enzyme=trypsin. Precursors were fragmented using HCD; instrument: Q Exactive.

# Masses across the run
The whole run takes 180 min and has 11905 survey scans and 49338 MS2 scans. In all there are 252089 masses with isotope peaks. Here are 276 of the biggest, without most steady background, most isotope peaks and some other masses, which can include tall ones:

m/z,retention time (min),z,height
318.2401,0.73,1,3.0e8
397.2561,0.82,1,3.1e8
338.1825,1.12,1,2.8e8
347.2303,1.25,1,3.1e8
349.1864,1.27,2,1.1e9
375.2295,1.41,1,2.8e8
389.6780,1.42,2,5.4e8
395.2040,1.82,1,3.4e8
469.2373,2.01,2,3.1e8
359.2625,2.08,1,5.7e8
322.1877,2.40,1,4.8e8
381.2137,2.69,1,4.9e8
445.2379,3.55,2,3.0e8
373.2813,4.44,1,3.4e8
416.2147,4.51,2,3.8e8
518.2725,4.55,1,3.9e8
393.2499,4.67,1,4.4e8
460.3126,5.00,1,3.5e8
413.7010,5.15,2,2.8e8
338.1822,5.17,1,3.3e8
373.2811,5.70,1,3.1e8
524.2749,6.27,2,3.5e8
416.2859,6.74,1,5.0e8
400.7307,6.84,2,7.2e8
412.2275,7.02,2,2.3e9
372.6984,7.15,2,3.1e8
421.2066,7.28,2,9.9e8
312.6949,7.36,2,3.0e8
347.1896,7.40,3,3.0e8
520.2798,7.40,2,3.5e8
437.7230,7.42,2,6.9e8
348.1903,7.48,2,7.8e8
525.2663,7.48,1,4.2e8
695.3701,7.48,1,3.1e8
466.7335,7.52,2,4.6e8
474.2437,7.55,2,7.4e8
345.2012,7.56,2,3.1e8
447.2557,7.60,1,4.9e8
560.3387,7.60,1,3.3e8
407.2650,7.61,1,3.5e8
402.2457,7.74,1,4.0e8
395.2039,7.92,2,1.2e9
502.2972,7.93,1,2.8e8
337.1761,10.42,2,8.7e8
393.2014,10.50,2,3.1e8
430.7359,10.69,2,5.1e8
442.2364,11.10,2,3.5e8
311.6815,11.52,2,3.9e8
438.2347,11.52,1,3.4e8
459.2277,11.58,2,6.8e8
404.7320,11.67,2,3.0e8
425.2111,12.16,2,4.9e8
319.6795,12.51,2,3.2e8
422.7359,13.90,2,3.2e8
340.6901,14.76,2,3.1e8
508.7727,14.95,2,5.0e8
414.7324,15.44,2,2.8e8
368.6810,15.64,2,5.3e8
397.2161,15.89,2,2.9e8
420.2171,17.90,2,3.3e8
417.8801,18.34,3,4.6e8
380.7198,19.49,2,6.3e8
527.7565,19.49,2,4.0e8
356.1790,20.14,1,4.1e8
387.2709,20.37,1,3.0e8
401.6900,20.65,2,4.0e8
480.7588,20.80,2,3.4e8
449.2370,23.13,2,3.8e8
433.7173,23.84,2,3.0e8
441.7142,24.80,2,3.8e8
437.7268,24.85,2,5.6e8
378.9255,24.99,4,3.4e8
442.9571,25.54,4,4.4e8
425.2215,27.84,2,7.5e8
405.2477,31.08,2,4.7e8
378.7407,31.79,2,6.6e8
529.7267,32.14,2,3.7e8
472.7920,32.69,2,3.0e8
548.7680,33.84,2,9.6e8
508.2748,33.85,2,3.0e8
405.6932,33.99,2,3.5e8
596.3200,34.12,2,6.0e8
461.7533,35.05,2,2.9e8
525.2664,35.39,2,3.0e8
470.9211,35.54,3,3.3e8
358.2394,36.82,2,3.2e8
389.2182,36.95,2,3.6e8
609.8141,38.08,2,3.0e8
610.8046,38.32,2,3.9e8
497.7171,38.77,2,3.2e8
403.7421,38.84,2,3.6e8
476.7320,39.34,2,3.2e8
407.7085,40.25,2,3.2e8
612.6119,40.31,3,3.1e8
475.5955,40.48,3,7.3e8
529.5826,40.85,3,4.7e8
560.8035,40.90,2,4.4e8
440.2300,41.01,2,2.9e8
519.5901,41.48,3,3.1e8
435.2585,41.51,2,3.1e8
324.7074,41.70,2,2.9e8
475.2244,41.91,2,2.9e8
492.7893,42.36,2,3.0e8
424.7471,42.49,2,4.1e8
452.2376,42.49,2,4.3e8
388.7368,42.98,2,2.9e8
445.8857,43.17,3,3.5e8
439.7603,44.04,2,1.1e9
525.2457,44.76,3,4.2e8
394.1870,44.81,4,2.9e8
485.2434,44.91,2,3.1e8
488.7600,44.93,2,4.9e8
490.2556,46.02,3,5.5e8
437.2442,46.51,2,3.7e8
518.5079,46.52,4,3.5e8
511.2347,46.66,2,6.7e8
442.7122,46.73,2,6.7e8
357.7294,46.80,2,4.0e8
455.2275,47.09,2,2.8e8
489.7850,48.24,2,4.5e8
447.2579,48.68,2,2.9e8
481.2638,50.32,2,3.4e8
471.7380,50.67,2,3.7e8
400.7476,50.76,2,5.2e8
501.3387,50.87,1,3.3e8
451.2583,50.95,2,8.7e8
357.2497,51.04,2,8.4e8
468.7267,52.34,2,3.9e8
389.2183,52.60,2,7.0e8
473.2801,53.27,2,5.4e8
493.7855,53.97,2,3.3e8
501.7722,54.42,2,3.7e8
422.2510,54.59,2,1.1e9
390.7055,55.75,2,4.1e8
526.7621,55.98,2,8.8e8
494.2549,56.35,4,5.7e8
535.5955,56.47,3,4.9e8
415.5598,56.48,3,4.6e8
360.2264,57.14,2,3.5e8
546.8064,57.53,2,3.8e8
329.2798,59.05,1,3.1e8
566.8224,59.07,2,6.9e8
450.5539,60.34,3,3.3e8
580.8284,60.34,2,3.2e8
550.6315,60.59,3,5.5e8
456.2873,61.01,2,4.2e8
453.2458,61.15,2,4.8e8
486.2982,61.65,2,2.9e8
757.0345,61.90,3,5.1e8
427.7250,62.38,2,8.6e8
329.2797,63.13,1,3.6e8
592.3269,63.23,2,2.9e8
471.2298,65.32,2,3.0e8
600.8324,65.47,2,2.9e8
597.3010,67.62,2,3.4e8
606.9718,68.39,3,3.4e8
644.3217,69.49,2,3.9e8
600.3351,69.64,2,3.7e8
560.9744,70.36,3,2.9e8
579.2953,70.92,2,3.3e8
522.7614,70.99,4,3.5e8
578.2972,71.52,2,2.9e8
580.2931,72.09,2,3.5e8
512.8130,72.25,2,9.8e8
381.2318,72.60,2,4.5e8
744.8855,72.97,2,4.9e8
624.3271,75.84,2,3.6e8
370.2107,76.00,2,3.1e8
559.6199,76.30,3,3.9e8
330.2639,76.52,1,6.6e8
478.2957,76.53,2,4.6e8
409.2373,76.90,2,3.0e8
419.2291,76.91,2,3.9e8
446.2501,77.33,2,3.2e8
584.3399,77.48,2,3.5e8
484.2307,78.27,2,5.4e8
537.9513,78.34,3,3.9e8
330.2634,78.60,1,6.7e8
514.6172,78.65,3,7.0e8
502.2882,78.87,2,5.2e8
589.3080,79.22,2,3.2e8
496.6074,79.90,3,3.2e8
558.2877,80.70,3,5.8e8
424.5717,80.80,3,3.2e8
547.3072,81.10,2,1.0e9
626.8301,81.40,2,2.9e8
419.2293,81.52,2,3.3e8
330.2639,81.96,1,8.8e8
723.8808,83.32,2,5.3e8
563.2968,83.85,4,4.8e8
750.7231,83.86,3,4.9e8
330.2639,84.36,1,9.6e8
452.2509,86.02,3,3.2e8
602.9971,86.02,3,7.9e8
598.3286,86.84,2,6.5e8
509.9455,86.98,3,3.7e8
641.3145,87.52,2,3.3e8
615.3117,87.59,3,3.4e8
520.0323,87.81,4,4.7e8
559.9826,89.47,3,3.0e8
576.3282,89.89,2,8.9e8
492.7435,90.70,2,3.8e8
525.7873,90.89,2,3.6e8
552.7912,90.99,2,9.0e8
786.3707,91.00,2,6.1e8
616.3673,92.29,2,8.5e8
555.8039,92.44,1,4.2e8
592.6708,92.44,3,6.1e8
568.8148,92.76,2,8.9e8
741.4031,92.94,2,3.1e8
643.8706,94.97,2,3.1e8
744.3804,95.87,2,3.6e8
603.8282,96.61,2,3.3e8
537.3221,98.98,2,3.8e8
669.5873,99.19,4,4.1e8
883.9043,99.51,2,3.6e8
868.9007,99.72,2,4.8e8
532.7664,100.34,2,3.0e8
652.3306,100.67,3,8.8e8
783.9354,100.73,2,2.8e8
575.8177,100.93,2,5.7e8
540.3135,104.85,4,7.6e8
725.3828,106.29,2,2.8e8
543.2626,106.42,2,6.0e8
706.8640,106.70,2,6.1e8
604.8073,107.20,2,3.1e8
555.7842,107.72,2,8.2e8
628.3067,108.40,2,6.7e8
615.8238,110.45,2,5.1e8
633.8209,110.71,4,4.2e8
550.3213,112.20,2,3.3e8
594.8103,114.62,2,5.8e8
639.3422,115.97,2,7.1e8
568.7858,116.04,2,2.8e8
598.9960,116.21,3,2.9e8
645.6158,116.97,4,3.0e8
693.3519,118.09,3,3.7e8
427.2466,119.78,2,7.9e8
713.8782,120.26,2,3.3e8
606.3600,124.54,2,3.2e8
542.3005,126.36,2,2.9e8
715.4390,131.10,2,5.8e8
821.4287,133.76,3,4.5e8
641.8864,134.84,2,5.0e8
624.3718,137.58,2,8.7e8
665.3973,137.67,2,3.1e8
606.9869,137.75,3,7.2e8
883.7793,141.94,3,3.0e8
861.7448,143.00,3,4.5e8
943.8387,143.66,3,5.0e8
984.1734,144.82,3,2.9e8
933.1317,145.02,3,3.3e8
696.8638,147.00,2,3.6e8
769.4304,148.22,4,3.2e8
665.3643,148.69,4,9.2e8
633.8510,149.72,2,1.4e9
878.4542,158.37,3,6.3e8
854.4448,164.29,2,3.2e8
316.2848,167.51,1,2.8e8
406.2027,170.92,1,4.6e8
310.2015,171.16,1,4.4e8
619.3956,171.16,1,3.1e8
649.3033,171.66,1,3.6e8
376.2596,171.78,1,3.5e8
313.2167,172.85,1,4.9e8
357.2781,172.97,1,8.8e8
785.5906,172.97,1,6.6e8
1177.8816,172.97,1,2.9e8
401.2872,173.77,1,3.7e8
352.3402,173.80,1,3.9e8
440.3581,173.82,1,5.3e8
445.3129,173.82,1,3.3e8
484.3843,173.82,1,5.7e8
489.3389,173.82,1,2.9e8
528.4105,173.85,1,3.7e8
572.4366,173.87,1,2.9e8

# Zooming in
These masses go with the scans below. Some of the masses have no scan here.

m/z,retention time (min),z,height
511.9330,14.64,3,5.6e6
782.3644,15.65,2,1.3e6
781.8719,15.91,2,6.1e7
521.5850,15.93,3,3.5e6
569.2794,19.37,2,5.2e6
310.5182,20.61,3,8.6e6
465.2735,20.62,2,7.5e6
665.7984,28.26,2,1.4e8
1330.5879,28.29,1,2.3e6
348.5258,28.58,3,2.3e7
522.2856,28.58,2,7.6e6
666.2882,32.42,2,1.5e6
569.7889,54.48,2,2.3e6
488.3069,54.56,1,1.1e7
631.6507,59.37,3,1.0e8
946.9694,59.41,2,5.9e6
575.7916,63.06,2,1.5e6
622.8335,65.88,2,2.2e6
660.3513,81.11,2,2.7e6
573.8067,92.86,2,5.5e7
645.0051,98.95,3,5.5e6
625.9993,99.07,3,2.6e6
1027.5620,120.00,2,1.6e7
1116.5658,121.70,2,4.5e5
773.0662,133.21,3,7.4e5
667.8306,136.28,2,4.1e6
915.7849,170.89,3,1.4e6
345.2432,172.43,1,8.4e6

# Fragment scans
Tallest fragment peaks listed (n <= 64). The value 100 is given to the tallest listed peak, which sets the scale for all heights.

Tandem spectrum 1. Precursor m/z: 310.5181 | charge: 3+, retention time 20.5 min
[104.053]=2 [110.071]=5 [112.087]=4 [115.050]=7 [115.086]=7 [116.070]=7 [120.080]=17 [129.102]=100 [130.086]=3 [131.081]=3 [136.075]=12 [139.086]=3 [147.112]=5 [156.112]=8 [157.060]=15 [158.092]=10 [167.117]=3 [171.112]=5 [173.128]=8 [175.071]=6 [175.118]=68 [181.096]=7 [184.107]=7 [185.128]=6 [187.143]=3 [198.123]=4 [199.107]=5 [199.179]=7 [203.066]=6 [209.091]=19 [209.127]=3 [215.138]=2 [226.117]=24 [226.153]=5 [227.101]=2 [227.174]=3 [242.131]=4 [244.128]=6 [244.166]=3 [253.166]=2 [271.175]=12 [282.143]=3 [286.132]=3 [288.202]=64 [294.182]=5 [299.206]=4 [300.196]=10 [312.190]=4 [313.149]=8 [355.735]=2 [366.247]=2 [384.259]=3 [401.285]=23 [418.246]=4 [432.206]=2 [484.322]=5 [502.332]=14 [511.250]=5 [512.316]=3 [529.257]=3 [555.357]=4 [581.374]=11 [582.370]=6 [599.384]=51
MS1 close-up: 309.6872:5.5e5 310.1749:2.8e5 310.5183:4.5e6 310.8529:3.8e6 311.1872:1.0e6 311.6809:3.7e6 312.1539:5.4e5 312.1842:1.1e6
Hits: {"SDKPTLIR": "99%"}
Peak labels: 175.118 (y1), 288.202 (y2), 599.384 (y5), 401.285 (y3), 502.332 (y4), 271.175 (y2-NH3), 581.374 (y5-H2O), 158.092 (y1-NH3), 300.196 (y5 2+), 313.149 (b3-H2O), 181.096 (int. PT-H2O), 199.179 (int. LI-CO), 175.071 (a2), 203.066 (b2), 244.128 (int. DK), 171.112 (int. PT-CO), 511.250 (b5-H2O), 199.107 (int. PT), 294.182 (int. PTL-H2O), 226.153 (int. KP), 484.322 (y4-H2O), 112.087 (Imm-R-NH3), 312.190 (int. PTL), 529.257 (b5), 187.143 (int. TL-CO), 227.174 (int. LI), 384.259 (y3-NH3), 215.138 (int. TL)

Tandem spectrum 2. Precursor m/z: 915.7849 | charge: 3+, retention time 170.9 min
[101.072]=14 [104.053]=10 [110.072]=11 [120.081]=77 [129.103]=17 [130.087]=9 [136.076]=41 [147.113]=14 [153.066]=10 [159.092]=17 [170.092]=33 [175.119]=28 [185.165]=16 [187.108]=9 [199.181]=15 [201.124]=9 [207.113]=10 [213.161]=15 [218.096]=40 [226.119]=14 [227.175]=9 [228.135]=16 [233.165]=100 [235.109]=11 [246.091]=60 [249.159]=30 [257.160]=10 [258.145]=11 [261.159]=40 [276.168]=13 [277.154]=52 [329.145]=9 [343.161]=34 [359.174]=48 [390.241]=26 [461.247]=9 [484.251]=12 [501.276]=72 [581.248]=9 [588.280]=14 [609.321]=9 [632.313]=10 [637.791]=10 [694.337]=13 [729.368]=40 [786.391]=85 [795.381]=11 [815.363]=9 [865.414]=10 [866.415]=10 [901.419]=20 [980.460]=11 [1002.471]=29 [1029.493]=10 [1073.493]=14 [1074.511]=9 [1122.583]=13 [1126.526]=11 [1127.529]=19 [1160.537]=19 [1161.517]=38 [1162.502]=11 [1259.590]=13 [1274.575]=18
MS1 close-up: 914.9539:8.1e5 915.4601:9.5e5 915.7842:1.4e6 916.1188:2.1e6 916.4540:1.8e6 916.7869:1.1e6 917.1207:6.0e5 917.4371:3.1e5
Hits: {"NMITGAAQMDGAILVVSATDGPMPQTR": "99%"}
Peak labels: 786.391 (y7), 501.276 (y4), 246.091 (b2), 359.174 (b3), 218.096 (a2), 729.368 (y6), 1161.517 (b12), 1002.471 (y9), 175.119 (y1), 901.419 (y8), 1160.537 (y11), 1274.575 (b13), 185.165 (int. LV-CO), 213.161 (int. LV), 199.181 (int. IL-CO), 226.119 (int. PQ), 1073.493 (y10), 588.280 (b6), 101.072 (Imm-Q), 1259.590 (y12), 276.168 (y2), 484.251 (y4-NH3), 258.145 (int. VSA), 104.053 (Imm-M), 632.313 (y5), 227.175 (int. IL), 187.108 (int. VS)

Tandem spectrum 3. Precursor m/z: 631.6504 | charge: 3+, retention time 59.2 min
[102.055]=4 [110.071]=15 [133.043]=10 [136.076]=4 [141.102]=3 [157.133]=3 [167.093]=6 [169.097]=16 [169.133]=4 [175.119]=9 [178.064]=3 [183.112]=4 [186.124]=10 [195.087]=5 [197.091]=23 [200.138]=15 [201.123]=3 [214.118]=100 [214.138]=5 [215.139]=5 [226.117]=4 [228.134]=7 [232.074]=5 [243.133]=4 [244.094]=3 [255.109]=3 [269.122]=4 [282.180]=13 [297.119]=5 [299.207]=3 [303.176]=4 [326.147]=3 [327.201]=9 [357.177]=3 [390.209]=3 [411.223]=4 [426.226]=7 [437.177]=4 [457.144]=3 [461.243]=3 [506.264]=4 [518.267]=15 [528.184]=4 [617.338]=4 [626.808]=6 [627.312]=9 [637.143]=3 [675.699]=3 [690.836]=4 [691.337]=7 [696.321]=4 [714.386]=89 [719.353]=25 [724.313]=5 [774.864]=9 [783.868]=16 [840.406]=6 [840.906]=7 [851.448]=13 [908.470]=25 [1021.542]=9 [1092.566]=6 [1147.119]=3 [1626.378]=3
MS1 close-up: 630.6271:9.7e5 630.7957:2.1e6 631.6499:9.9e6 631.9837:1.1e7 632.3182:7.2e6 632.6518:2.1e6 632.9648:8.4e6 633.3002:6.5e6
Hits: {"VNIEGGAC[Carbamidomethyl]ALGHPVGASGAR": "99%"}
Peak labels: 214.118 (b2), 714.386 (y8), 719.353 (y16 2+), 908.470 (y10), 197.091 (b2-NH3), 783.868 (y17 2+), 200.138 (int. NI-CO), 518.267 (y6), 110.071 (Imm-H), 851.448 (y9), 186.124 (a2), 133.043 (Imm-C(cam)), 175.119 (y1), 774.864 (y17-H2O 2+), 627.312 (y13 2+ M+1), 327.201 (b3), 1021.542 (y11), 228.134 (int. NI), 840.906 (y18 2+ M+1), 426.226 (y9 2+), 626.808 (y13 2+), 840.406 (y18 2+), 167.093 (int. GH-CO), 195.087 (int. GH), 232.074 (int. AC[Carbamidomethyl]), 215.139 (int. IE-CO), 617.338 (y7), 243.133 (int. IE), 102.055 (Imm-E), 303.176 (y3), 690.836 (y15 2+), 390.209 (y4), 244.094 (int. EGG), 461.243 (y5), 357.177 (int. NIE), 299.207 (a3)

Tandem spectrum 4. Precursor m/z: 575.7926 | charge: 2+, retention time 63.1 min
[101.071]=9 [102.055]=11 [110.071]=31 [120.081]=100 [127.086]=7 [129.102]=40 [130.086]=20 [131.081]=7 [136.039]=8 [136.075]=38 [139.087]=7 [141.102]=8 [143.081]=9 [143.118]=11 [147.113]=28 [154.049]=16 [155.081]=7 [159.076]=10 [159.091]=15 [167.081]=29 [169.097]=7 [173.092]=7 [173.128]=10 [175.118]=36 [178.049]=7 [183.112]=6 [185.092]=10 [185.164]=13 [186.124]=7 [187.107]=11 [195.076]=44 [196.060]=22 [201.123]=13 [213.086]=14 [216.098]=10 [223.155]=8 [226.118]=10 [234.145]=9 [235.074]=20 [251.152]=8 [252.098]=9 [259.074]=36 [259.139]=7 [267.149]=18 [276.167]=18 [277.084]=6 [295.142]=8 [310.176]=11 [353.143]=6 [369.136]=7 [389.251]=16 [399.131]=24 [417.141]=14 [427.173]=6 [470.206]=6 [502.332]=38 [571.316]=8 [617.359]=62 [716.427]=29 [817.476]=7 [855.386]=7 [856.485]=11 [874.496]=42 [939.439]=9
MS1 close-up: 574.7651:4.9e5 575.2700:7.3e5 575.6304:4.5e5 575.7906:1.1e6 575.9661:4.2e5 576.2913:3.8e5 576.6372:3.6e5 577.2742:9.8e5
Hits: {"EM[Oxidation]GTVDLLTR": "99%"}
Peak labels: 617.359 (y5), 874.496 (y8), 502.332 (y4), 175.118 (y1), 259.074 (b2-H2O), 716.427 (y6), 276.167 (y2), 389.251 (y3), 213.086 (b2-CH4SO), 417.141 (b4-H2O), 102.055 (a1), 856.485 (y8-H2O), 817.476 (y7), 259.139 (y2-NH3), 277.084 (b2)

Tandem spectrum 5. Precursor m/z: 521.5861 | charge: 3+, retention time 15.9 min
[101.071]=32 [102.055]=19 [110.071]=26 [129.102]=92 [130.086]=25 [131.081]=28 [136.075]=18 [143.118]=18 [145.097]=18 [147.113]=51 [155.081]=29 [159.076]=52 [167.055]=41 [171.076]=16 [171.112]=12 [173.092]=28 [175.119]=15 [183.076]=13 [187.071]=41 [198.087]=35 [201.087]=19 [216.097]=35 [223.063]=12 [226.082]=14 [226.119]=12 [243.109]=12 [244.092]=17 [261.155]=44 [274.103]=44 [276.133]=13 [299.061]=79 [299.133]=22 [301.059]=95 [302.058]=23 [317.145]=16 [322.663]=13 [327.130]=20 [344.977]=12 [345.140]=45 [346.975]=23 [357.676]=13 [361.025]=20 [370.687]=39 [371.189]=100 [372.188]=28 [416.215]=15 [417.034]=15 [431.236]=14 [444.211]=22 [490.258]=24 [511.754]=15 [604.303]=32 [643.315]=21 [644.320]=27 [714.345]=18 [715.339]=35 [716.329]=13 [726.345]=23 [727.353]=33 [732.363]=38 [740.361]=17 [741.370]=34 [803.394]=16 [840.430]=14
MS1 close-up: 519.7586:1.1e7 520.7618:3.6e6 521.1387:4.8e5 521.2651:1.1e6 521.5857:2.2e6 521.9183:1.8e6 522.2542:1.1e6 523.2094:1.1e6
Hits: {"TGDAVTNTAQNTQNK": "99%"}
Peak labels: 129.102 (y1-H2O), 159.076 (b2), 147.113 (y1), 345.140 (b4), 274.103 (b3), 261.155 (y2), 732.363 (y6), 715.339 (y6-NH3), 604.303 (y5), 101.071 (Imm-Q), 131.081 (y2 2+), 372.188 (y3-NH3), 130.086 (y1-NH3), 490.258 (y4), 444.211 (b5), 327.130 (b4-H2O), 714.345 (y6-H2O), 244.092 (int. GDA), 317.145 (a4), 803.394 (y7), 416.215 (a5), 357.676 (y6-H2O 2+)

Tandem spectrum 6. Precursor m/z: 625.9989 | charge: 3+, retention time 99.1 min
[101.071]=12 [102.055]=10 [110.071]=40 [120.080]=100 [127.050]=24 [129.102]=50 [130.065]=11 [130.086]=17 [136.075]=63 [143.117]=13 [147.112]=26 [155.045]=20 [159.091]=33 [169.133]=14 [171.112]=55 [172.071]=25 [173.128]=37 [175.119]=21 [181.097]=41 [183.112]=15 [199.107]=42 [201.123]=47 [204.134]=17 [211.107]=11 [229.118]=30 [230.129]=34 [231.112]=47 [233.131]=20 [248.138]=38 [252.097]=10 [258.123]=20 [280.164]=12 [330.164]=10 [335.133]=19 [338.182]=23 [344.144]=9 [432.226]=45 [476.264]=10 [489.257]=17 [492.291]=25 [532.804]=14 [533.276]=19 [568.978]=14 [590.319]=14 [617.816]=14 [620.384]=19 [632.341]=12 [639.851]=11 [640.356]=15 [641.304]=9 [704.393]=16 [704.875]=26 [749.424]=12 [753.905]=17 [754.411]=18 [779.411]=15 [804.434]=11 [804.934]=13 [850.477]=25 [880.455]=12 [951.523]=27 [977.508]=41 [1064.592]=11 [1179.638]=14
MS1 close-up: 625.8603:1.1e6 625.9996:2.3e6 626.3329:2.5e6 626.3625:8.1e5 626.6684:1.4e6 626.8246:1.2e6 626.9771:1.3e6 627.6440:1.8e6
Hits: {"GNPTVEVDLTTEKGLFR": "99%"}
Peak labels: 120.080 (Imm-F), 951.523 (y8), 492.291 (y4), 850.477 (y7), 172.071 (b2), 175.119 (y1), 155.045 (b2-NH3), 620.384 (y5), 754.411 (y13 2+ M+1), 753.905 (y13 2+), 640.356 (y11 2+ M+1), 532.804 (y9 2+), 1179.638 (y10), 568.978 (y15 3+), 590.319 (y10 2+), 804.934 (y14 2+ M+1), 749.424 (y6), 804.434 (y14 2+), 639.851 (y11 2+), 1064.592 (y9), 252.097 (b3-NH3), 102.055 (Imm-E), 330.164 (int. TVE), 476.264 (y8 2+), 344.144 (int. EVD)

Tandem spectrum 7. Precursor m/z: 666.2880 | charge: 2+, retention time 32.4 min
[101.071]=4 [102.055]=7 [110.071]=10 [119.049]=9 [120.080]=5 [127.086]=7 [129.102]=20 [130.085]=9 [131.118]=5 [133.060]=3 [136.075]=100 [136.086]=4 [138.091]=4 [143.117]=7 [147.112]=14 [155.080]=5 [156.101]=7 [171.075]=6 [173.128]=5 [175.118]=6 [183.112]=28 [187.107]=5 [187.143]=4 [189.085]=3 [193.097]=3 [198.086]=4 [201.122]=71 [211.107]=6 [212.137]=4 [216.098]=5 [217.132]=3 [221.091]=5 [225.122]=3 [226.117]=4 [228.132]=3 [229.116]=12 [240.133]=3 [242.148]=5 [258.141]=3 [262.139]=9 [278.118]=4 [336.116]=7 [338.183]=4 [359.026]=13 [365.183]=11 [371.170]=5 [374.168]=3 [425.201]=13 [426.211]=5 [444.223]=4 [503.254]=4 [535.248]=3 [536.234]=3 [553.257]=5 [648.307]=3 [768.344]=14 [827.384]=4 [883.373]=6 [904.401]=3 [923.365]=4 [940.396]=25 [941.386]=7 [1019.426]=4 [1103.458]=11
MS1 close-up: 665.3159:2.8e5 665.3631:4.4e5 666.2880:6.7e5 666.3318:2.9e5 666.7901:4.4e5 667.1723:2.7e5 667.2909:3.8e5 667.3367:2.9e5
Hits: {"EVYGDTNQYN[Deamidated]K": "99%"}
Peak labels: 136.075 (Imm-Y), 201.122 (a2), 940.396 (y8), 129.102 (y1-H2O), 147.112 (y1), 768.344 (y6), 425.201 (y3), 229.116 (b2), 1103.458 (y9), 130.085 (y1-NH3), 262.139 (y2), 336.116 (int. YGD), 102.055 (a1), 211.107 (b2-H2O), 883.373 (y7), 553.257 (y4), 221.091 (int. YG), 216.098 (int. TN), 923.365 (y8-NH3), 101.071 (Imm-Q), 198.086 (int. TN-H2O), 374.168 (b3-H2O), 193.097 (int. YG-CO), 536.234 (y4-NH3), 535.248 (y4-H2O)

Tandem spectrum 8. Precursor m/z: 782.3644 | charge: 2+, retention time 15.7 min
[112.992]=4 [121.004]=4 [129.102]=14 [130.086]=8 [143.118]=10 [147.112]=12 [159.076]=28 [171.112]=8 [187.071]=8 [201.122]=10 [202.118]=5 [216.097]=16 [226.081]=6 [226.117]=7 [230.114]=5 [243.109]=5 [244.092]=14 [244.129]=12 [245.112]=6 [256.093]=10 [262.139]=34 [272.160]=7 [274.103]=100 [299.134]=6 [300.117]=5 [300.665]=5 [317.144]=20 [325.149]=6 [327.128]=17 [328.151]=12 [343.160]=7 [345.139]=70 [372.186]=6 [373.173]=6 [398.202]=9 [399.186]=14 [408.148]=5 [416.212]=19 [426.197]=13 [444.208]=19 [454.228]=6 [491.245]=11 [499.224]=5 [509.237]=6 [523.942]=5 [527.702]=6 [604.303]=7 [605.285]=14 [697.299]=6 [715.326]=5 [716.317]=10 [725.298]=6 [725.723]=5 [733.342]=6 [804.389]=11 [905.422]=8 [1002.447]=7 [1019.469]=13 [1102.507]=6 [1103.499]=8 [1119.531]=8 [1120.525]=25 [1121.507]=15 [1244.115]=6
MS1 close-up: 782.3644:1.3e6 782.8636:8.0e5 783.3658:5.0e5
Relative to scan 5, this peptide measures about 0.98 Da heavier. The peaks in common include that scan's b2, b3, b4, b5 and y1. Moved by the same mass: scan 5's y2 to 262.139, y4 to 491.245, y5 to 605.285, y6 to 733.342, y7 to 804.389.
Hits: {"TGDAVTNTAQNTQN[Deamidated]K": "98%"}
Peak labels: 274.103 (b3), 345.139 (b4), 262.139 (y2), 159.076 (b2), 1120.525 (y10), 317.144 (a4), 416.212 (a5), 444.208 (b5), 327.128 (b4-H2O), 216.097 (int. TN), 244.092 (int. QN[Deamidated]), 129.102 (y1-H2O), 605.285 (y5), 426.197 (b5-H2O), 1019.469 (y9), 147.112 (y1), 244.129 (y2-H2O), 804.389 (y7), 491.245 (y4), 143.118 (int. AV-CO), 716.317 (y6-NH3), 201.122 (int. VT), 256.093 (b3-H2O), 187.071 (int. DA), 905.422 (y8), 171.112 (int. AV), 1103.499 (y10-NH3), 130.086 (y1-NH3), 1002.447 (y9-NH3), 343.160 (int. GDAV), 272.160 (int. AVT), 1102.507 (y10-H2O), 373.173 (y3-NH3), 372.186 (y3-H2O), 733.342 (y6), 245.112 (y2-NH3), 202.118 (int. TQ-CO), 715.326 (y6-H2O), 230.114 (int. TQ), 243.109 (int. QN)

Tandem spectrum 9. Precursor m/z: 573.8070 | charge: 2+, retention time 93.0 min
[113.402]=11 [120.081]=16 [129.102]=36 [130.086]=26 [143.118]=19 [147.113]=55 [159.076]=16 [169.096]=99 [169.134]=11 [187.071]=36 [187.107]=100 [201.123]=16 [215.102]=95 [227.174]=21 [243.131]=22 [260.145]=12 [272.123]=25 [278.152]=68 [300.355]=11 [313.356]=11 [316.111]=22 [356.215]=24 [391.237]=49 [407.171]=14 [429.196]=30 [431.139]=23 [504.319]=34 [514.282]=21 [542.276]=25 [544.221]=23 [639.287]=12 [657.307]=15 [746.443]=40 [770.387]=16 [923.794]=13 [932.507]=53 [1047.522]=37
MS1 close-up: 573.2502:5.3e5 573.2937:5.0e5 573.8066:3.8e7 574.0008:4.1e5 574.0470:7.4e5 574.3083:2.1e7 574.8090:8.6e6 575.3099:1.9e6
Hits: {"VDGEELLIMK": "99%"}
Peak labels: 187.107 (a2), 215.102 (b2), 278.152 (y2), 147.113 (y1), 932.507 (y8), 391.237 (y3), 746.443 (y6), 129.102 (y1-H2O), 187.071 (int. GE), 504.319 (y4), 429.196 (int. GEEL), 130.086 (y1-NH3), 272.123 (b3), 356.215 (int. ELL), 431.139 (int. DGEE), 316.111 (int. GEE), 243.131 (int. EL), 227.174 (int. LL), 159.076 (int. GE-CO)

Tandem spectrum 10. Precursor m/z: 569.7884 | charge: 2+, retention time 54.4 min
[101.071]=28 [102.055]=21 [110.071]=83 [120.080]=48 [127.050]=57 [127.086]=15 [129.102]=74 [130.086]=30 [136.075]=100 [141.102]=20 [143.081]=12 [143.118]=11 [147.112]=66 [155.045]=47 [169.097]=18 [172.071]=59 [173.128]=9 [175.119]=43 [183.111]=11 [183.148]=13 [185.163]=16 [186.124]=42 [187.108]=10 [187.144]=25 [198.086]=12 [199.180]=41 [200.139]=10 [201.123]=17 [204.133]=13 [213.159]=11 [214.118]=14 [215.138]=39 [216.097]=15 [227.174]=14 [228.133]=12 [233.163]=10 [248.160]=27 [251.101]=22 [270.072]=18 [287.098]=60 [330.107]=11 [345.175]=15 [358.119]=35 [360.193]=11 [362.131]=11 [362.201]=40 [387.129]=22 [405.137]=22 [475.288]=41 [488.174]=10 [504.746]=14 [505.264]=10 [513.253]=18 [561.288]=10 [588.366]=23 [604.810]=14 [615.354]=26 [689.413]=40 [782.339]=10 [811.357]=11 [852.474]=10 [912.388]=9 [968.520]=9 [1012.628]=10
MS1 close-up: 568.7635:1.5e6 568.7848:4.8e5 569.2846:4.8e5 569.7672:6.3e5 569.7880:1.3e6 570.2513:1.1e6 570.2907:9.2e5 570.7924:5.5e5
Hits: {"GNDYTILNTK": "99%"}
Peak labels: 136.075 (Imm-Y), 129.102 (y1-H2O), 147.112 (y1), 287.098 (b3), 172.071 (b2), 155.045 (b2-NH3), 475.288 (y4), 362.201 (y3), 689.413 (y6), 130.086 (y1-NH3), 248.160 (y2), 588.366 (y5), 270.072 (b3-NH3), 345.175 (y3-NH3), 852.474 (y7), 561.288 (precursor-NH3 2+)

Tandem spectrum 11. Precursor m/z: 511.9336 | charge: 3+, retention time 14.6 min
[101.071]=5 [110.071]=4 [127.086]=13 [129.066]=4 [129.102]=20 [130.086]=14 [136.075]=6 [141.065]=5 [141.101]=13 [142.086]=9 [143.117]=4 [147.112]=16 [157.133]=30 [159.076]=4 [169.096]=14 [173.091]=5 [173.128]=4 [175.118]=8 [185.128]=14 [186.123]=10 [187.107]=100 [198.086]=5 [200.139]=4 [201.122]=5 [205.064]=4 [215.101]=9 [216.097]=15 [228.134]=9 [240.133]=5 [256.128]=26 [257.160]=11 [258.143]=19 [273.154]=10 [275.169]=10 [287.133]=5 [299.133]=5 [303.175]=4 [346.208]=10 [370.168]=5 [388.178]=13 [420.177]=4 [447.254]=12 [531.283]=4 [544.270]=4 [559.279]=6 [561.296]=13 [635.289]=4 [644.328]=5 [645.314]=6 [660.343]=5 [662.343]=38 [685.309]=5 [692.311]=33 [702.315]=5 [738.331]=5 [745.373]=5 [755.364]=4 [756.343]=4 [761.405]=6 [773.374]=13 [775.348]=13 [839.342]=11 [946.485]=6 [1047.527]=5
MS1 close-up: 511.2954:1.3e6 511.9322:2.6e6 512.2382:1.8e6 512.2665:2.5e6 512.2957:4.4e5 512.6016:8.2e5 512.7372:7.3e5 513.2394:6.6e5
Hits: unknown

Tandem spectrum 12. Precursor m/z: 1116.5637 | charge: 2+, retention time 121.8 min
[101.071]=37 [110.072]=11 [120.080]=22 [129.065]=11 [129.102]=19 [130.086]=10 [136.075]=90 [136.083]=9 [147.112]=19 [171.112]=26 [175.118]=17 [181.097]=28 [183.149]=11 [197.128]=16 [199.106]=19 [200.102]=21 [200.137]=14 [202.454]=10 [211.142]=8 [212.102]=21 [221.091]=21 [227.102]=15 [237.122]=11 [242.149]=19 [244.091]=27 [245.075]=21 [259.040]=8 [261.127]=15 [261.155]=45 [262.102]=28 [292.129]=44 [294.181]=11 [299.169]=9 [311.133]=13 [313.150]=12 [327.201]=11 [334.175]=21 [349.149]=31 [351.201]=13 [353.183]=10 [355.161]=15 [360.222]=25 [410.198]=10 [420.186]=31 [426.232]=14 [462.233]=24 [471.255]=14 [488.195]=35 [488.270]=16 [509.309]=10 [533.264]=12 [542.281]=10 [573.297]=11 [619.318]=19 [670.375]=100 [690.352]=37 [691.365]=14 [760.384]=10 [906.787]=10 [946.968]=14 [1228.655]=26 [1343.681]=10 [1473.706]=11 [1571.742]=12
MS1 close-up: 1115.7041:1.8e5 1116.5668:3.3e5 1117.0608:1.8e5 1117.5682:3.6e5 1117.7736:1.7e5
Hits: {"IGYQAQVEDPTNLIAMQVGGK": "99%"}
Peak labels: 136.075 (Imm-Y), 261.155 (y3), 690.352 (y7), 101.071 (Imm-Q), 420.186 (int. GYQA), 349.149 (int. GYQ), 1228.655 (y12), 171.112 (b2), 360.222 (y4), 462.233 (b4), 334.175 (b3), 129.102 (y1-H2O), 147.112 (y1), 619.318 (y6), 488.270 (y5), 426.232 (int. PTNL), 471.255 (y5-NH3), 533.264 (b5), 313.150 (int. PTN), 760.384 (b7), 130.086 (y1-NH3), 1343.681 (y13), 299.169 (int. AQV)

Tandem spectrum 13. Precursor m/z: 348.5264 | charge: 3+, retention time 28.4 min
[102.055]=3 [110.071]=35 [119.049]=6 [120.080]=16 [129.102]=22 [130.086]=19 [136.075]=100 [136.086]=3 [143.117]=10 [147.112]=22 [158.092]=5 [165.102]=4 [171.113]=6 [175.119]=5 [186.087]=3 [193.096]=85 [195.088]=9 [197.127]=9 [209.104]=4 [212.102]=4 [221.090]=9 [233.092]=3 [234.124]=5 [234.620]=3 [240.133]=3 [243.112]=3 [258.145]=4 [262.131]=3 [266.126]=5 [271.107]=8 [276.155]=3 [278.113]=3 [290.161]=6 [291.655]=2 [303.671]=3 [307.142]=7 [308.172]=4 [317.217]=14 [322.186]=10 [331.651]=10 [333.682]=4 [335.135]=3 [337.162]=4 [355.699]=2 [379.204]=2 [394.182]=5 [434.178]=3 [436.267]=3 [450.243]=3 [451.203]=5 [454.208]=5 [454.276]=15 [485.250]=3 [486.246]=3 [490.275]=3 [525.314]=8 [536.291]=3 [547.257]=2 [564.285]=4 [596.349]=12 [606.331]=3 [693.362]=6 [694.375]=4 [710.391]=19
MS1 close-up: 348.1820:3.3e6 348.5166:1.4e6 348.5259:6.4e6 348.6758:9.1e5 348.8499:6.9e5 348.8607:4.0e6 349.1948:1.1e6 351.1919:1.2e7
Hits: {"LGYNAAHGLK": "99%"}
Peak labels: 136.075 (Imm-Y), 193.096 (int. GY-CO), 110.071 (Imm-H), 147.112 (y1), 129.102 (y1-H2O), 130.086 (y1-NH3), 710.391 (y7), 454.276 (y4), 317.217 (y3), 596.349 (y6), 143.117 (a2), 221.090 (int. GY), 195.088 (int. HG), 525.314 (y5), 693.362 (y7-NH3), 171.113 (b2), 290.161 (y6-NH3 2+), 266.126 (int. AHG), 158.092 (int. NA-CO), 394.182 (int. NAAH), 337.162 (int. AAHG), 308.172 (int. HGL), 209.104 (int. AH), 335.135 (int. GYN), 278.113 (int. YN), 436.267 (y4-H2O), 186.087 (int. NA), 355.699 (y7 2+)

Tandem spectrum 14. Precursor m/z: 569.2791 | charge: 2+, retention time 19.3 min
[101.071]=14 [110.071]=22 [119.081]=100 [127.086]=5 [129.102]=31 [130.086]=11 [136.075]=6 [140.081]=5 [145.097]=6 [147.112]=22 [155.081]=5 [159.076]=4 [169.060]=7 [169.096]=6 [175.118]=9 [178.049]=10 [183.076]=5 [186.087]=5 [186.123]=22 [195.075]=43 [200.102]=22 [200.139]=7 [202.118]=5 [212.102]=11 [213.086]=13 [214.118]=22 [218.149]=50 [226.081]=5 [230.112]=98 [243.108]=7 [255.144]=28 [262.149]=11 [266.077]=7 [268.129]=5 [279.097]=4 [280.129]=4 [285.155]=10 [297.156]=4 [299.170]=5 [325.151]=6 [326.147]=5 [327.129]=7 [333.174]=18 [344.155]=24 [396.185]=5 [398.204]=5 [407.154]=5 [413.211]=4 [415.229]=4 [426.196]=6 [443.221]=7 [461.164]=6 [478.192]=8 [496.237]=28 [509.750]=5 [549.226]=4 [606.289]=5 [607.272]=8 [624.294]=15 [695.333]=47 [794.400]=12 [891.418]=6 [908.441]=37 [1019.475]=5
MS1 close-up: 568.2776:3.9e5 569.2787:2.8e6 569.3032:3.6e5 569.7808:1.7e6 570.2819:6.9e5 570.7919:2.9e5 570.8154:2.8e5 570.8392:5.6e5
Hits: {"TQNVAQYDAK": "99%"}
Peak labels: 230.112 (b2), 218.149 (y2), 695.333 (y6), 908.441 (y8), 129.102 (y1-H2O), 496.237 (y4), 344.155 (b3), 200.102 (int. AQ), 147.112 (y1), 186.123 (int. NV-CO), 214.118 (int. NV), 333.174 (y3), 624.294 (y5), 101.071 (Imm-Q), 213.086 (b2-NH3), 794.400 (y7), 212.102 (b2-H2O), 130.086 (y1-NH3), 285.155 (int. NVA), 607.272 (y5-NH3), 478.192 (int. AQYD), 443.221 (b4), 243.108 (int. QN), 327.129 (b3-NH3), 200.139 (y2-H2O), 136.075 (Imm-Y), 891.418 (y8-NH3), 426.196 (b4-NH3), 509.750 (y9-H2O 2+), 407.154 (int. QYD), 1019.475 (y9-NH3), 202.118 (a2), 299.170 (int. VAQ), 326.147 (b3-H2O), 606.289 (y5-H2O), 415.229 (a4), 413.211 (int. QNVA), 279.097 (int. YD)

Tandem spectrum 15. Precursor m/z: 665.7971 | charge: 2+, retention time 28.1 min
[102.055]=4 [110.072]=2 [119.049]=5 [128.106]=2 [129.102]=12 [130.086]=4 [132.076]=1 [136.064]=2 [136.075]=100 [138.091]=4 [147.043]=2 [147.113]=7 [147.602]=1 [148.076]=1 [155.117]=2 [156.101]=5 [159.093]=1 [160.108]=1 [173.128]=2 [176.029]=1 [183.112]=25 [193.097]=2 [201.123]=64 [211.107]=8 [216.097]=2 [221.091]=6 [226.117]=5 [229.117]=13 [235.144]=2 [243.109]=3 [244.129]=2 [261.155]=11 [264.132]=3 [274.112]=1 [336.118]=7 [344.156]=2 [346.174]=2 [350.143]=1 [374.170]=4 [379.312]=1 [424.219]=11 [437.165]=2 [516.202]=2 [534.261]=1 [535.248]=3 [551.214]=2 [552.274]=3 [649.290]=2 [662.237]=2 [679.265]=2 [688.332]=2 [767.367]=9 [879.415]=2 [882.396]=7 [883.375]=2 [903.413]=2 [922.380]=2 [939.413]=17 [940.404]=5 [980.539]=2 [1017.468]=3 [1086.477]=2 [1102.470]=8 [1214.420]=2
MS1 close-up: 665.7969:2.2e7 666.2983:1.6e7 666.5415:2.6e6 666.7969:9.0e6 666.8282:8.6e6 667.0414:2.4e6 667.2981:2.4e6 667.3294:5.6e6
Relative to scan 7, the neutral mass is about 0.98 Da lighter. The peaks in common include that scan's b2 and y1. Moved by the same mass: scan 7's y2 to 261.155, y3 to 424.219, y4 to 552.274, y6 to 767.367, y7 to 882.396.
Hits: {"EVYGDTNQYNK": "99%"}
Peak labels: 136.075 (Imm-Y), 201.123 (a2), 939.413 (y8), 229.117 (b2), 129.102 (y1-H2O), 261.155 (y2), 424.219 (y3), 767.367 (y6), 1102.470 (y9), 211.107 (b2-H2O), 336.118 (int. YGD), 147.113 (y1), 882.396 (y7), 221.091 (int. YG), 374.170 (b3-H2O), 102.055 (a1), 130.086 (y1-NH3), 243.109 (int. NQ), 535.248 (y4-NH3), 552.274 (y4), 193.097 (int. YG-CO), 344.156 (int. TNQ), 216.097 (int. TN), 922.380 (y8-NH3), 244.129 (y2-NH3), 649.290 (y5-NH3), 437.165 (int. YGDT), 534.261 (y4-H2O)

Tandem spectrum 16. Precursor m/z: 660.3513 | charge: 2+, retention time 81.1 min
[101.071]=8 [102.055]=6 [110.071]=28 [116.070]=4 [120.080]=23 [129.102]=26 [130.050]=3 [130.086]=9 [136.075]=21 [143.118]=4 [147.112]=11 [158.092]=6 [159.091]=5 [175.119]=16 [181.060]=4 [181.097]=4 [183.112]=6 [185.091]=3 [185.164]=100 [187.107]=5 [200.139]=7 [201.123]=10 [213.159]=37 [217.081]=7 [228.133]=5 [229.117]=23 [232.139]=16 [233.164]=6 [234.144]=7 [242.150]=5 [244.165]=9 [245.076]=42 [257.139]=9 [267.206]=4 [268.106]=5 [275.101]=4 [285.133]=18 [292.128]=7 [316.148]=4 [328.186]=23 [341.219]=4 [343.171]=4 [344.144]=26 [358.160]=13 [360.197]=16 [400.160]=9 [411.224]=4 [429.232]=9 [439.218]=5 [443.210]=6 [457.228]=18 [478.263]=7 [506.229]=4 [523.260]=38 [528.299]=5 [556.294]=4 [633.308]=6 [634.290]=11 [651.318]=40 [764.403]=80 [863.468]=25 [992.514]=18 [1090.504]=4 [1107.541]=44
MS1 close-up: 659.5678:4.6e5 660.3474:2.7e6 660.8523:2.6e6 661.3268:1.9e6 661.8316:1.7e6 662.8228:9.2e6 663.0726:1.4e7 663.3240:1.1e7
Hits: {"VLDEVLQYQGR": "99%"}
Peak labels: 185.164 (a2), 764.403 (y6), 1107.541 (y9), 245.076 (int. DE), 651.318 (y5), 523.260 (y4), 213.159 (b2), 344.144 (int. DEV), 863.468 (y7), 229.117 (int. LD), 328.186 (b3), 136.075 (Imm-Y), 457.228 (b4), 992.514 (y8), 232.139 (y2), 175.119 (y1), 360.197 (y3), 358.160 (int. LDE), 634.290 (y5-NH3), 201.123 (int. LD-CO), 429.232 (a4), 101.071 (Imm-Q), 217.081 (int. DE-CO), 292.128 (int. QY), 102.055 (Imm-E), 158.092 (y1-NH3), 439.218 (b4-H2O), 528.299 (a5), 242.150 (int. LQ), 343.171 (y3-NH3), 341.219 (int. VLQ), 506.229 (y4-NH3), 556.294 (b5), 1090.504 (y9-NH3)

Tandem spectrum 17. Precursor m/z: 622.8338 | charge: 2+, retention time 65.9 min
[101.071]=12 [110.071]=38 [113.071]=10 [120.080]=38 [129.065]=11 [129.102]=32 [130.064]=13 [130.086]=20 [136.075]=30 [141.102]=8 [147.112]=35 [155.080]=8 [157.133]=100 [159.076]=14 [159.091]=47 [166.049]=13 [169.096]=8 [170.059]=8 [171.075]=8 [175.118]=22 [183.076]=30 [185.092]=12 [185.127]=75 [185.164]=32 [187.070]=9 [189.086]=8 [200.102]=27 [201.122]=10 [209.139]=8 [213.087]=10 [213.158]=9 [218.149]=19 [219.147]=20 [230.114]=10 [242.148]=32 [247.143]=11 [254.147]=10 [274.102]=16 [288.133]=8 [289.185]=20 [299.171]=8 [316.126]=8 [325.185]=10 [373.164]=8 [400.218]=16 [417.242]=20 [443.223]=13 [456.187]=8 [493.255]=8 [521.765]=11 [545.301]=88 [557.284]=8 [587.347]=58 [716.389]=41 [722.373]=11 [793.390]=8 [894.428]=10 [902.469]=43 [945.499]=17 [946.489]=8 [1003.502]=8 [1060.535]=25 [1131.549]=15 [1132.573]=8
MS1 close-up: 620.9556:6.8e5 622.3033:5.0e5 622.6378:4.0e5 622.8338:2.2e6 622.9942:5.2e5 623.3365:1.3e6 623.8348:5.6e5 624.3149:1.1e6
Hits: {"IAGTWEGIQAAK": "99%"}
Peak labels: 157.133 (a2), 185.127 (b2), 587.347 (y6), 159.091 (Imm-W), 902.469 (y8), 716.389 (y7), 147.112 (y1), 129.102 (y1-H2O), 242.148 (b3), 200.102 (int. QA), 1060.535 (y10), 417.242 (y4), 289.185 (y3), 130.086 (y1-NH3), 218.149 (y2), 400.218 (y4-NH3), 159.076 (int. GT), 443.223 (y8-NH3 2+), 101.071 (Imm-Q), 521.765 (y10-H2O 2+), 129.065 (int. AG), 230.114 (int. AGT), 325.185 (b4-H2O), 201.122 (y2-NH3), 187.070 (int. EG), 316.126 (int. WE), 493.255 (y9-H2O 2+), 557.284 (y11-H2O 2+), 299.171 (int. GIQ), 288.133 (int. TW)

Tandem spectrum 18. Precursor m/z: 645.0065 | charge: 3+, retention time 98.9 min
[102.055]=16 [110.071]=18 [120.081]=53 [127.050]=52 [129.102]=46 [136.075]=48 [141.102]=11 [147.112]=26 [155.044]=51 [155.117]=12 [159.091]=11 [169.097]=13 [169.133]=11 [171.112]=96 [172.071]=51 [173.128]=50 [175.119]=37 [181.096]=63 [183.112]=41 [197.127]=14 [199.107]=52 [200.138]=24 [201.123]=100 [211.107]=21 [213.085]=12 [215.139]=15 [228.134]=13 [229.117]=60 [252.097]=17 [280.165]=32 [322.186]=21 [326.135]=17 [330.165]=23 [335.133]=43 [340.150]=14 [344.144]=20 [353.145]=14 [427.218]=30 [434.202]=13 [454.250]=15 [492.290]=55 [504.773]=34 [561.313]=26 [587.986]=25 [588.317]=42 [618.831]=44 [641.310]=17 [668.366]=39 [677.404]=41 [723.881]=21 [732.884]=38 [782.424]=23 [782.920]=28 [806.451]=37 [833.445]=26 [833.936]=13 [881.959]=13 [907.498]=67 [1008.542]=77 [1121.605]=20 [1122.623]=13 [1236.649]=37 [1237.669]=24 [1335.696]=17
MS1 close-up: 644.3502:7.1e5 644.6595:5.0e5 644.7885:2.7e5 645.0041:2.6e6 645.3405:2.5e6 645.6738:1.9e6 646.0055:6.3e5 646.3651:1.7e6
Relative to scan 6, this peptide measures about 57.02 Da heavier. Shared peaks include that scan's b2, y1 and y4. Shifted by that mass, divided by the ion's charge: that scan's y5 to 677.404, y6 to 806.451, y7 to 907.498, y8 to 1008.542, y8 2+ to 504.773.
Hits: {"GNPTVEVDLTTEK[Carbamidomethyl]GLFR": "75%"}
Peak labels: 1008.542 (y8), 907.498 (y7), 492.290 (y4), 120.081 (Imm-F), 155.044 (b2-NH3), 172.071 (b2), 618.831 (y10 2+), 588.317 (y15 3+ M+1), 677.404 (y5), 668.366 (y11 2+), 732.884 (y12 2+), 1236.649 (y10), 175.119 (y1), 806.451 (y6), 504.773 (y8 2+), 427.218 (int. PTVE), 782.920 (y13 2+ M+1), 561.313 (y9 2+), 587.986 (y15 3+), 782.424 (y13 2+), 330.165 (int. TVE), 322.186 (y2), 723.881 (y12-H2O 2+), 344.144 (int. EVD), 1121.605 (y9), 1335.696 (y11), 326.135 (int. EVD-H2O), 641.310 (int. PTVEVD), 252.097 (b3-NH3), 102.055 (Imm-E), 454.250 (y7 2+), 353.145 (b4-NH3)

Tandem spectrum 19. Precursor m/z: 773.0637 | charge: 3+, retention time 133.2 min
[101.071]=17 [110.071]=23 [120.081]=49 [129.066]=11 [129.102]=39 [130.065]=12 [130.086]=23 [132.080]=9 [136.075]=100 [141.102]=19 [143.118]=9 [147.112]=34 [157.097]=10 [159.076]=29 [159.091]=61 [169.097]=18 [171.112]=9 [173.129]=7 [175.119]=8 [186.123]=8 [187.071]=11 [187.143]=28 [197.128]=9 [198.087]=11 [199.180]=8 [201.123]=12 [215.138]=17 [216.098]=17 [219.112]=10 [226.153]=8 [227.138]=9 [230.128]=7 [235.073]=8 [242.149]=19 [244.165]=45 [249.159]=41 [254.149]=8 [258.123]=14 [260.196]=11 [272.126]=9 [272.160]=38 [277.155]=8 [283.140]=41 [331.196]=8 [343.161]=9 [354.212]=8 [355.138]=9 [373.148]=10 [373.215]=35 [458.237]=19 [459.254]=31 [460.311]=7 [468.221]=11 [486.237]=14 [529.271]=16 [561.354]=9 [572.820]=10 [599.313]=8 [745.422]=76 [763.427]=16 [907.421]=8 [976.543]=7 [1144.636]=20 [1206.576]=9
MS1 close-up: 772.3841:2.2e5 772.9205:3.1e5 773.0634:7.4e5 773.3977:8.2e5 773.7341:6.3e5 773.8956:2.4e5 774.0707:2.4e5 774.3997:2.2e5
Hits: none found

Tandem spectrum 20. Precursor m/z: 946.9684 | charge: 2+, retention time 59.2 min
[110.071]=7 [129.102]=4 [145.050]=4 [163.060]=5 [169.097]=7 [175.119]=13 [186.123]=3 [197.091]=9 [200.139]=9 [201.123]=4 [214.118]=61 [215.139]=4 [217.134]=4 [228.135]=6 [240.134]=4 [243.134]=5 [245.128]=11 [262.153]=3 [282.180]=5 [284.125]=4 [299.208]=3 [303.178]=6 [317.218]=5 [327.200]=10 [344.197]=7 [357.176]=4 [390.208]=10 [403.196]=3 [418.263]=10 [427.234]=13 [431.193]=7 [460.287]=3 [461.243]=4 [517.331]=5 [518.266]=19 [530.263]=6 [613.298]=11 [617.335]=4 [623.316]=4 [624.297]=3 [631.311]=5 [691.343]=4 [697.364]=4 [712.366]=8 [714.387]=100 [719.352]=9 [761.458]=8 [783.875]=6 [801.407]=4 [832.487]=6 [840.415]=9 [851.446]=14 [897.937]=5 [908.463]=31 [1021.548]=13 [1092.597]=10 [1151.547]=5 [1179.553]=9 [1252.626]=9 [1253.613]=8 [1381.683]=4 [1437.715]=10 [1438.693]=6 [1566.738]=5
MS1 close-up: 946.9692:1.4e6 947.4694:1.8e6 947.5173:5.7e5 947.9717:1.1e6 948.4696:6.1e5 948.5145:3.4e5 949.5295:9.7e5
The same neutral mass as scan 3, in a different charge state and at about the same time. The peaks in common include scan 3's y7, y8, y9, y10, y11, y16 2+, y17 2+ and y18 2+.
Hits: {"VNIEGGAC[Carbamidomethyl]ALGHPVGASGAR": "99%"}
Peak labels: 714.387 (y8), 214.118 (b2), 908.463 (y10), 518.266 (y6), 851.446 (y9), 1021.548 (y11), 175.119 (y1), 1092.597 (y12), 327.200 (b3), 390.208 (y4), 1252.626 (y13), 197.091 (b2-NH3), 200.139 (int. NI-CO), 1179.553 (b12), 840.415 (y18 2+), 719.352 (y16 2+), 110.071 (Imm-H), 228.135 (int. NI), 303.178 (y3), 783.875 (y17 2+), 243.134 (int. IE), 1566.738 (y17), 617.335 (y7), 697.364 (y8-NH3), 623.316 (b7-H2O), 357.176 (int. NIE), 215.139 (int. IE-CO), 461.243 (y5), 186.123 (a2), 299.208 (a3), 624.297 (b7-NH3)

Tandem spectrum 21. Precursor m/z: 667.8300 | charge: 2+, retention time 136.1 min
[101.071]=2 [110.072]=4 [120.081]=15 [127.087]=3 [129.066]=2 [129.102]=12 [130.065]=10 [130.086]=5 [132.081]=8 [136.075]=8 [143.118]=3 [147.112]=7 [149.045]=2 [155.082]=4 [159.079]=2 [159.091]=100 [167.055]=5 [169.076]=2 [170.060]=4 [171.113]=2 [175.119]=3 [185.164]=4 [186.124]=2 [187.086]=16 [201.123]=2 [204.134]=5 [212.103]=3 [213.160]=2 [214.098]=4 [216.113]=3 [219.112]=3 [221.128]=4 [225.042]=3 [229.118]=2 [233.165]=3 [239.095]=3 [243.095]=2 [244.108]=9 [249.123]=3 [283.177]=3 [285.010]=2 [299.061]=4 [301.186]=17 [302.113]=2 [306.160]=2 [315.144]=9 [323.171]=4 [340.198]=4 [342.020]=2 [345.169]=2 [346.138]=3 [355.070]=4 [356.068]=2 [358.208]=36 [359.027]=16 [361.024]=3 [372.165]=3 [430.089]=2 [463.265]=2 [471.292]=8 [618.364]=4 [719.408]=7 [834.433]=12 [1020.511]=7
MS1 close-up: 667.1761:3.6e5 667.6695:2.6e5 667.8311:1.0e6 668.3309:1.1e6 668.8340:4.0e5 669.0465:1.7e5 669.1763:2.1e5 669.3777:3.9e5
Hits: {"AGWWDTFIGPGK": "99%"}
Peak labels: 159.091 (Imm-W), 358.208 (y4), 301.186 (y3), 120.081 (Imm-F), 834.433 (y8), 129.102 (y1-H2O), 315.144 (b3), 244.108 (int. GW), 471.292 (y5), 1020.511 (y9), 719.408 (y7), 147.112 (y1), 204.134 (y2), 130.086 (y1-NH3), 155.082 (int. GP), 221.128 (int. TF-CO), 340.198 (y4-H2O), 618.364 (y6), 283.177 (y3-H2O), 216.113 (int. GW-CO), 127.087 (int. GP-CO), 143.118 (int. IG-CO), 212.103 (int. GPG), 249.123 (int. TF), 129.066 (b2), 186.124 (y2-H2O), 101.071 (a2), 171.113 (int. IG), 302.113 (int. WD)

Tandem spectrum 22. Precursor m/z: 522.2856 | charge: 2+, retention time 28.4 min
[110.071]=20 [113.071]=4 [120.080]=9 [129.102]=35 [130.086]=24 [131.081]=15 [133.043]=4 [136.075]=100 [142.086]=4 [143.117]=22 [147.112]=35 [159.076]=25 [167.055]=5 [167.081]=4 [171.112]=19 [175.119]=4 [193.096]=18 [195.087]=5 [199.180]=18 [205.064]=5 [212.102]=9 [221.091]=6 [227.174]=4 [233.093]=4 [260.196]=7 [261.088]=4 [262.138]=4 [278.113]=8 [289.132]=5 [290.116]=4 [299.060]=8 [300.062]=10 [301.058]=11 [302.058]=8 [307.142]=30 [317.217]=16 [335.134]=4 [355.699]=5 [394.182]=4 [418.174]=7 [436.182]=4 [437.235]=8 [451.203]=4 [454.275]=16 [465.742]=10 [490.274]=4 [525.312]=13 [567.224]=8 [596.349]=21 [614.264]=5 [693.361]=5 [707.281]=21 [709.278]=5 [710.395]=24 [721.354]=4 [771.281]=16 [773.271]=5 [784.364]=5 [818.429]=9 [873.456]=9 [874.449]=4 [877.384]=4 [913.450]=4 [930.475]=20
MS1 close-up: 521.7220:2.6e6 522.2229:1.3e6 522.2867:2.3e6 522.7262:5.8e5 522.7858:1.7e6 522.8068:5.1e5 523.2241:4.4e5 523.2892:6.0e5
Same neutral mass as scan 13, in a different charge state and at about the same time. The peaks in common include that scan's b2, y1, y3, y4, y5, y6, y7 and y7 2+.
Hits: {"LGYNAAHGLK": "99%"}
Peak labels: 136.075 (Imm-Y), 129.102 (y1-H2O), 147.112 (y1), 710.395 (y7), 130.086 (y1-NH3), 143.117 (a2), 596.349 (y6), 930.475 (y9), 110.071 (Imm-H), 171.112 (b2), 193.096 (int. GY-CO), 454.275 (y4), 317.217 (y3), 525.312 (y5), 465.742 (y9 2+), 873.456 (y8), 278.113 (int. YN), 437.235 (y8 2+), 260.196 (y2), 221.091 (int. GY), 195.087 (int. HG), 355.699 (y7 2+), 693.361 (y7-NH3), 784.364 (b8), 394.182 (int. NAAH), 913.450 (y9-NH3), 335.134 (int. GYN)

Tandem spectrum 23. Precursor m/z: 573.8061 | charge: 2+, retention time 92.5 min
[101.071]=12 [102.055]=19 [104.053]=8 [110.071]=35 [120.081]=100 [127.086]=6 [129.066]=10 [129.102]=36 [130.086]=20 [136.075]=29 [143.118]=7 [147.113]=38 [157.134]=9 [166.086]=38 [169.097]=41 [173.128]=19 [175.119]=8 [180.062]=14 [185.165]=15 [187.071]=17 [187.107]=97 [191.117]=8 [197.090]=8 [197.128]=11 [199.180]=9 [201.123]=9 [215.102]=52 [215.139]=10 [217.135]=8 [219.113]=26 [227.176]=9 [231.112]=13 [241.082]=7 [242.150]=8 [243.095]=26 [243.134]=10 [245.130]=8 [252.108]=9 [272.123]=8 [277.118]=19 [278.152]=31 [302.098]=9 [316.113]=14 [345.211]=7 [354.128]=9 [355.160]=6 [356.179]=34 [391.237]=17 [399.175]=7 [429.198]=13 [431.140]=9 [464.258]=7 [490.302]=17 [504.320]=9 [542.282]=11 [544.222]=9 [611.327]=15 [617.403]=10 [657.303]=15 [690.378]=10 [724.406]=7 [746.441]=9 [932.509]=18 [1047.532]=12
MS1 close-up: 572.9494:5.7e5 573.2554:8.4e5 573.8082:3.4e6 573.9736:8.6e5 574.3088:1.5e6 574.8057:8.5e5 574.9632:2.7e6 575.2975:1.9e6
The same precursor as scan 9. The peaks in common include scan 9's b2, b3, y1, y2, y3, y4, y6 and y8.
Hits: {"VDGEELLIMK": "99%"}
Peak labels: 187.107 (a2), 215.102 (b2), 147.113 (y1), 129.102 (y1-H2O), 278.152 (y2), 130.086 (y1-NH3), 102.055 (Imm-E), 932.509 (y8), 391.237 (y3), 316.113 (int. GEE), 429.198 (int. GEEL), 1047.532 (y9), 617.403 (y5), 504.320 (y4), 746.441 (y6), 431.140 (int. DGEE), 302.098 (int. DGE), 272.123 (b3), 104.053 (Imm-M), 197.090 (b2-H2O)

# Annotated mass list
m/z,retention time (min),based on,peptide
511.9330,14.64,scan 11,unknown
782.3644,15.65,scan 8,TGDAVTNTAQNTQN[Deamidated]K
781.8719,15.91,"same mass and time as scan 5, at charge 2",TGDAVTNTAQNTQNK
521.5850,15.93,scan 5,TGDAVTNTAQNTQNK
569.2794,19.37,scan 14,TQNVAQYDAK
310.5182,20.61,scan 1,SDKPTLIR
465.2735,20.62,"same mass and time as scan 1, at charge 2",SDKPTLIR
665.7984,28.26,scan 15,EVYGDTNQYNK
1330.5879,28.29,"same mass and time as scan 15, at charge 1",EVYGDTNQYNK
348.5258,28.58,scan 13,LGYNAAHGLK
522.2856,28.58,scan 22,LGYNAAHGLK
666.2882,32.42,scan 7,EVYGDTNQYN[Deamidated]K
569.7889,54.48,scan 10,GNDYTILNTK
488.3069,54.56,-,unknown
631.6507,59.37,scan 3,VNIEGGAC[Carbamidomethyl]ALGHPVGASGAR
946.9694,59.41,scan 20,VNIEGGAC[Carbamidomethyl]ALGHPVGASGAR
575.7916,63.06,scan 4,EM[Oxidation]GTVDLLTR
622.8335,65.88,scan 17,IAGTWEGIQAAK
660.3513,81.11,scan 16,VLDEVLQYQGR
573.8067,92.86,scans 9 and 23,VDGEELLIMK
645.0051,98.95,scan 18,GNPTVEVDLTTEK[Carbamidomethyl]GLFR (uncertain)
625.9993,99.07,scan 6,GNPTVEVDLTTEKGLFR
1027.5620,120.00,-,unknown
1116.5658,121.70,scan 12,IGYQAQVEDPTNLIAMQVGGK
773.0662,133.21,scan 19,unknown
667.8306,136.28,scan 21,AGWWDTFIGPGK
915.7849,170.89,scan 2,NMITGAAQMDGAILVVSATDGPMPQTR
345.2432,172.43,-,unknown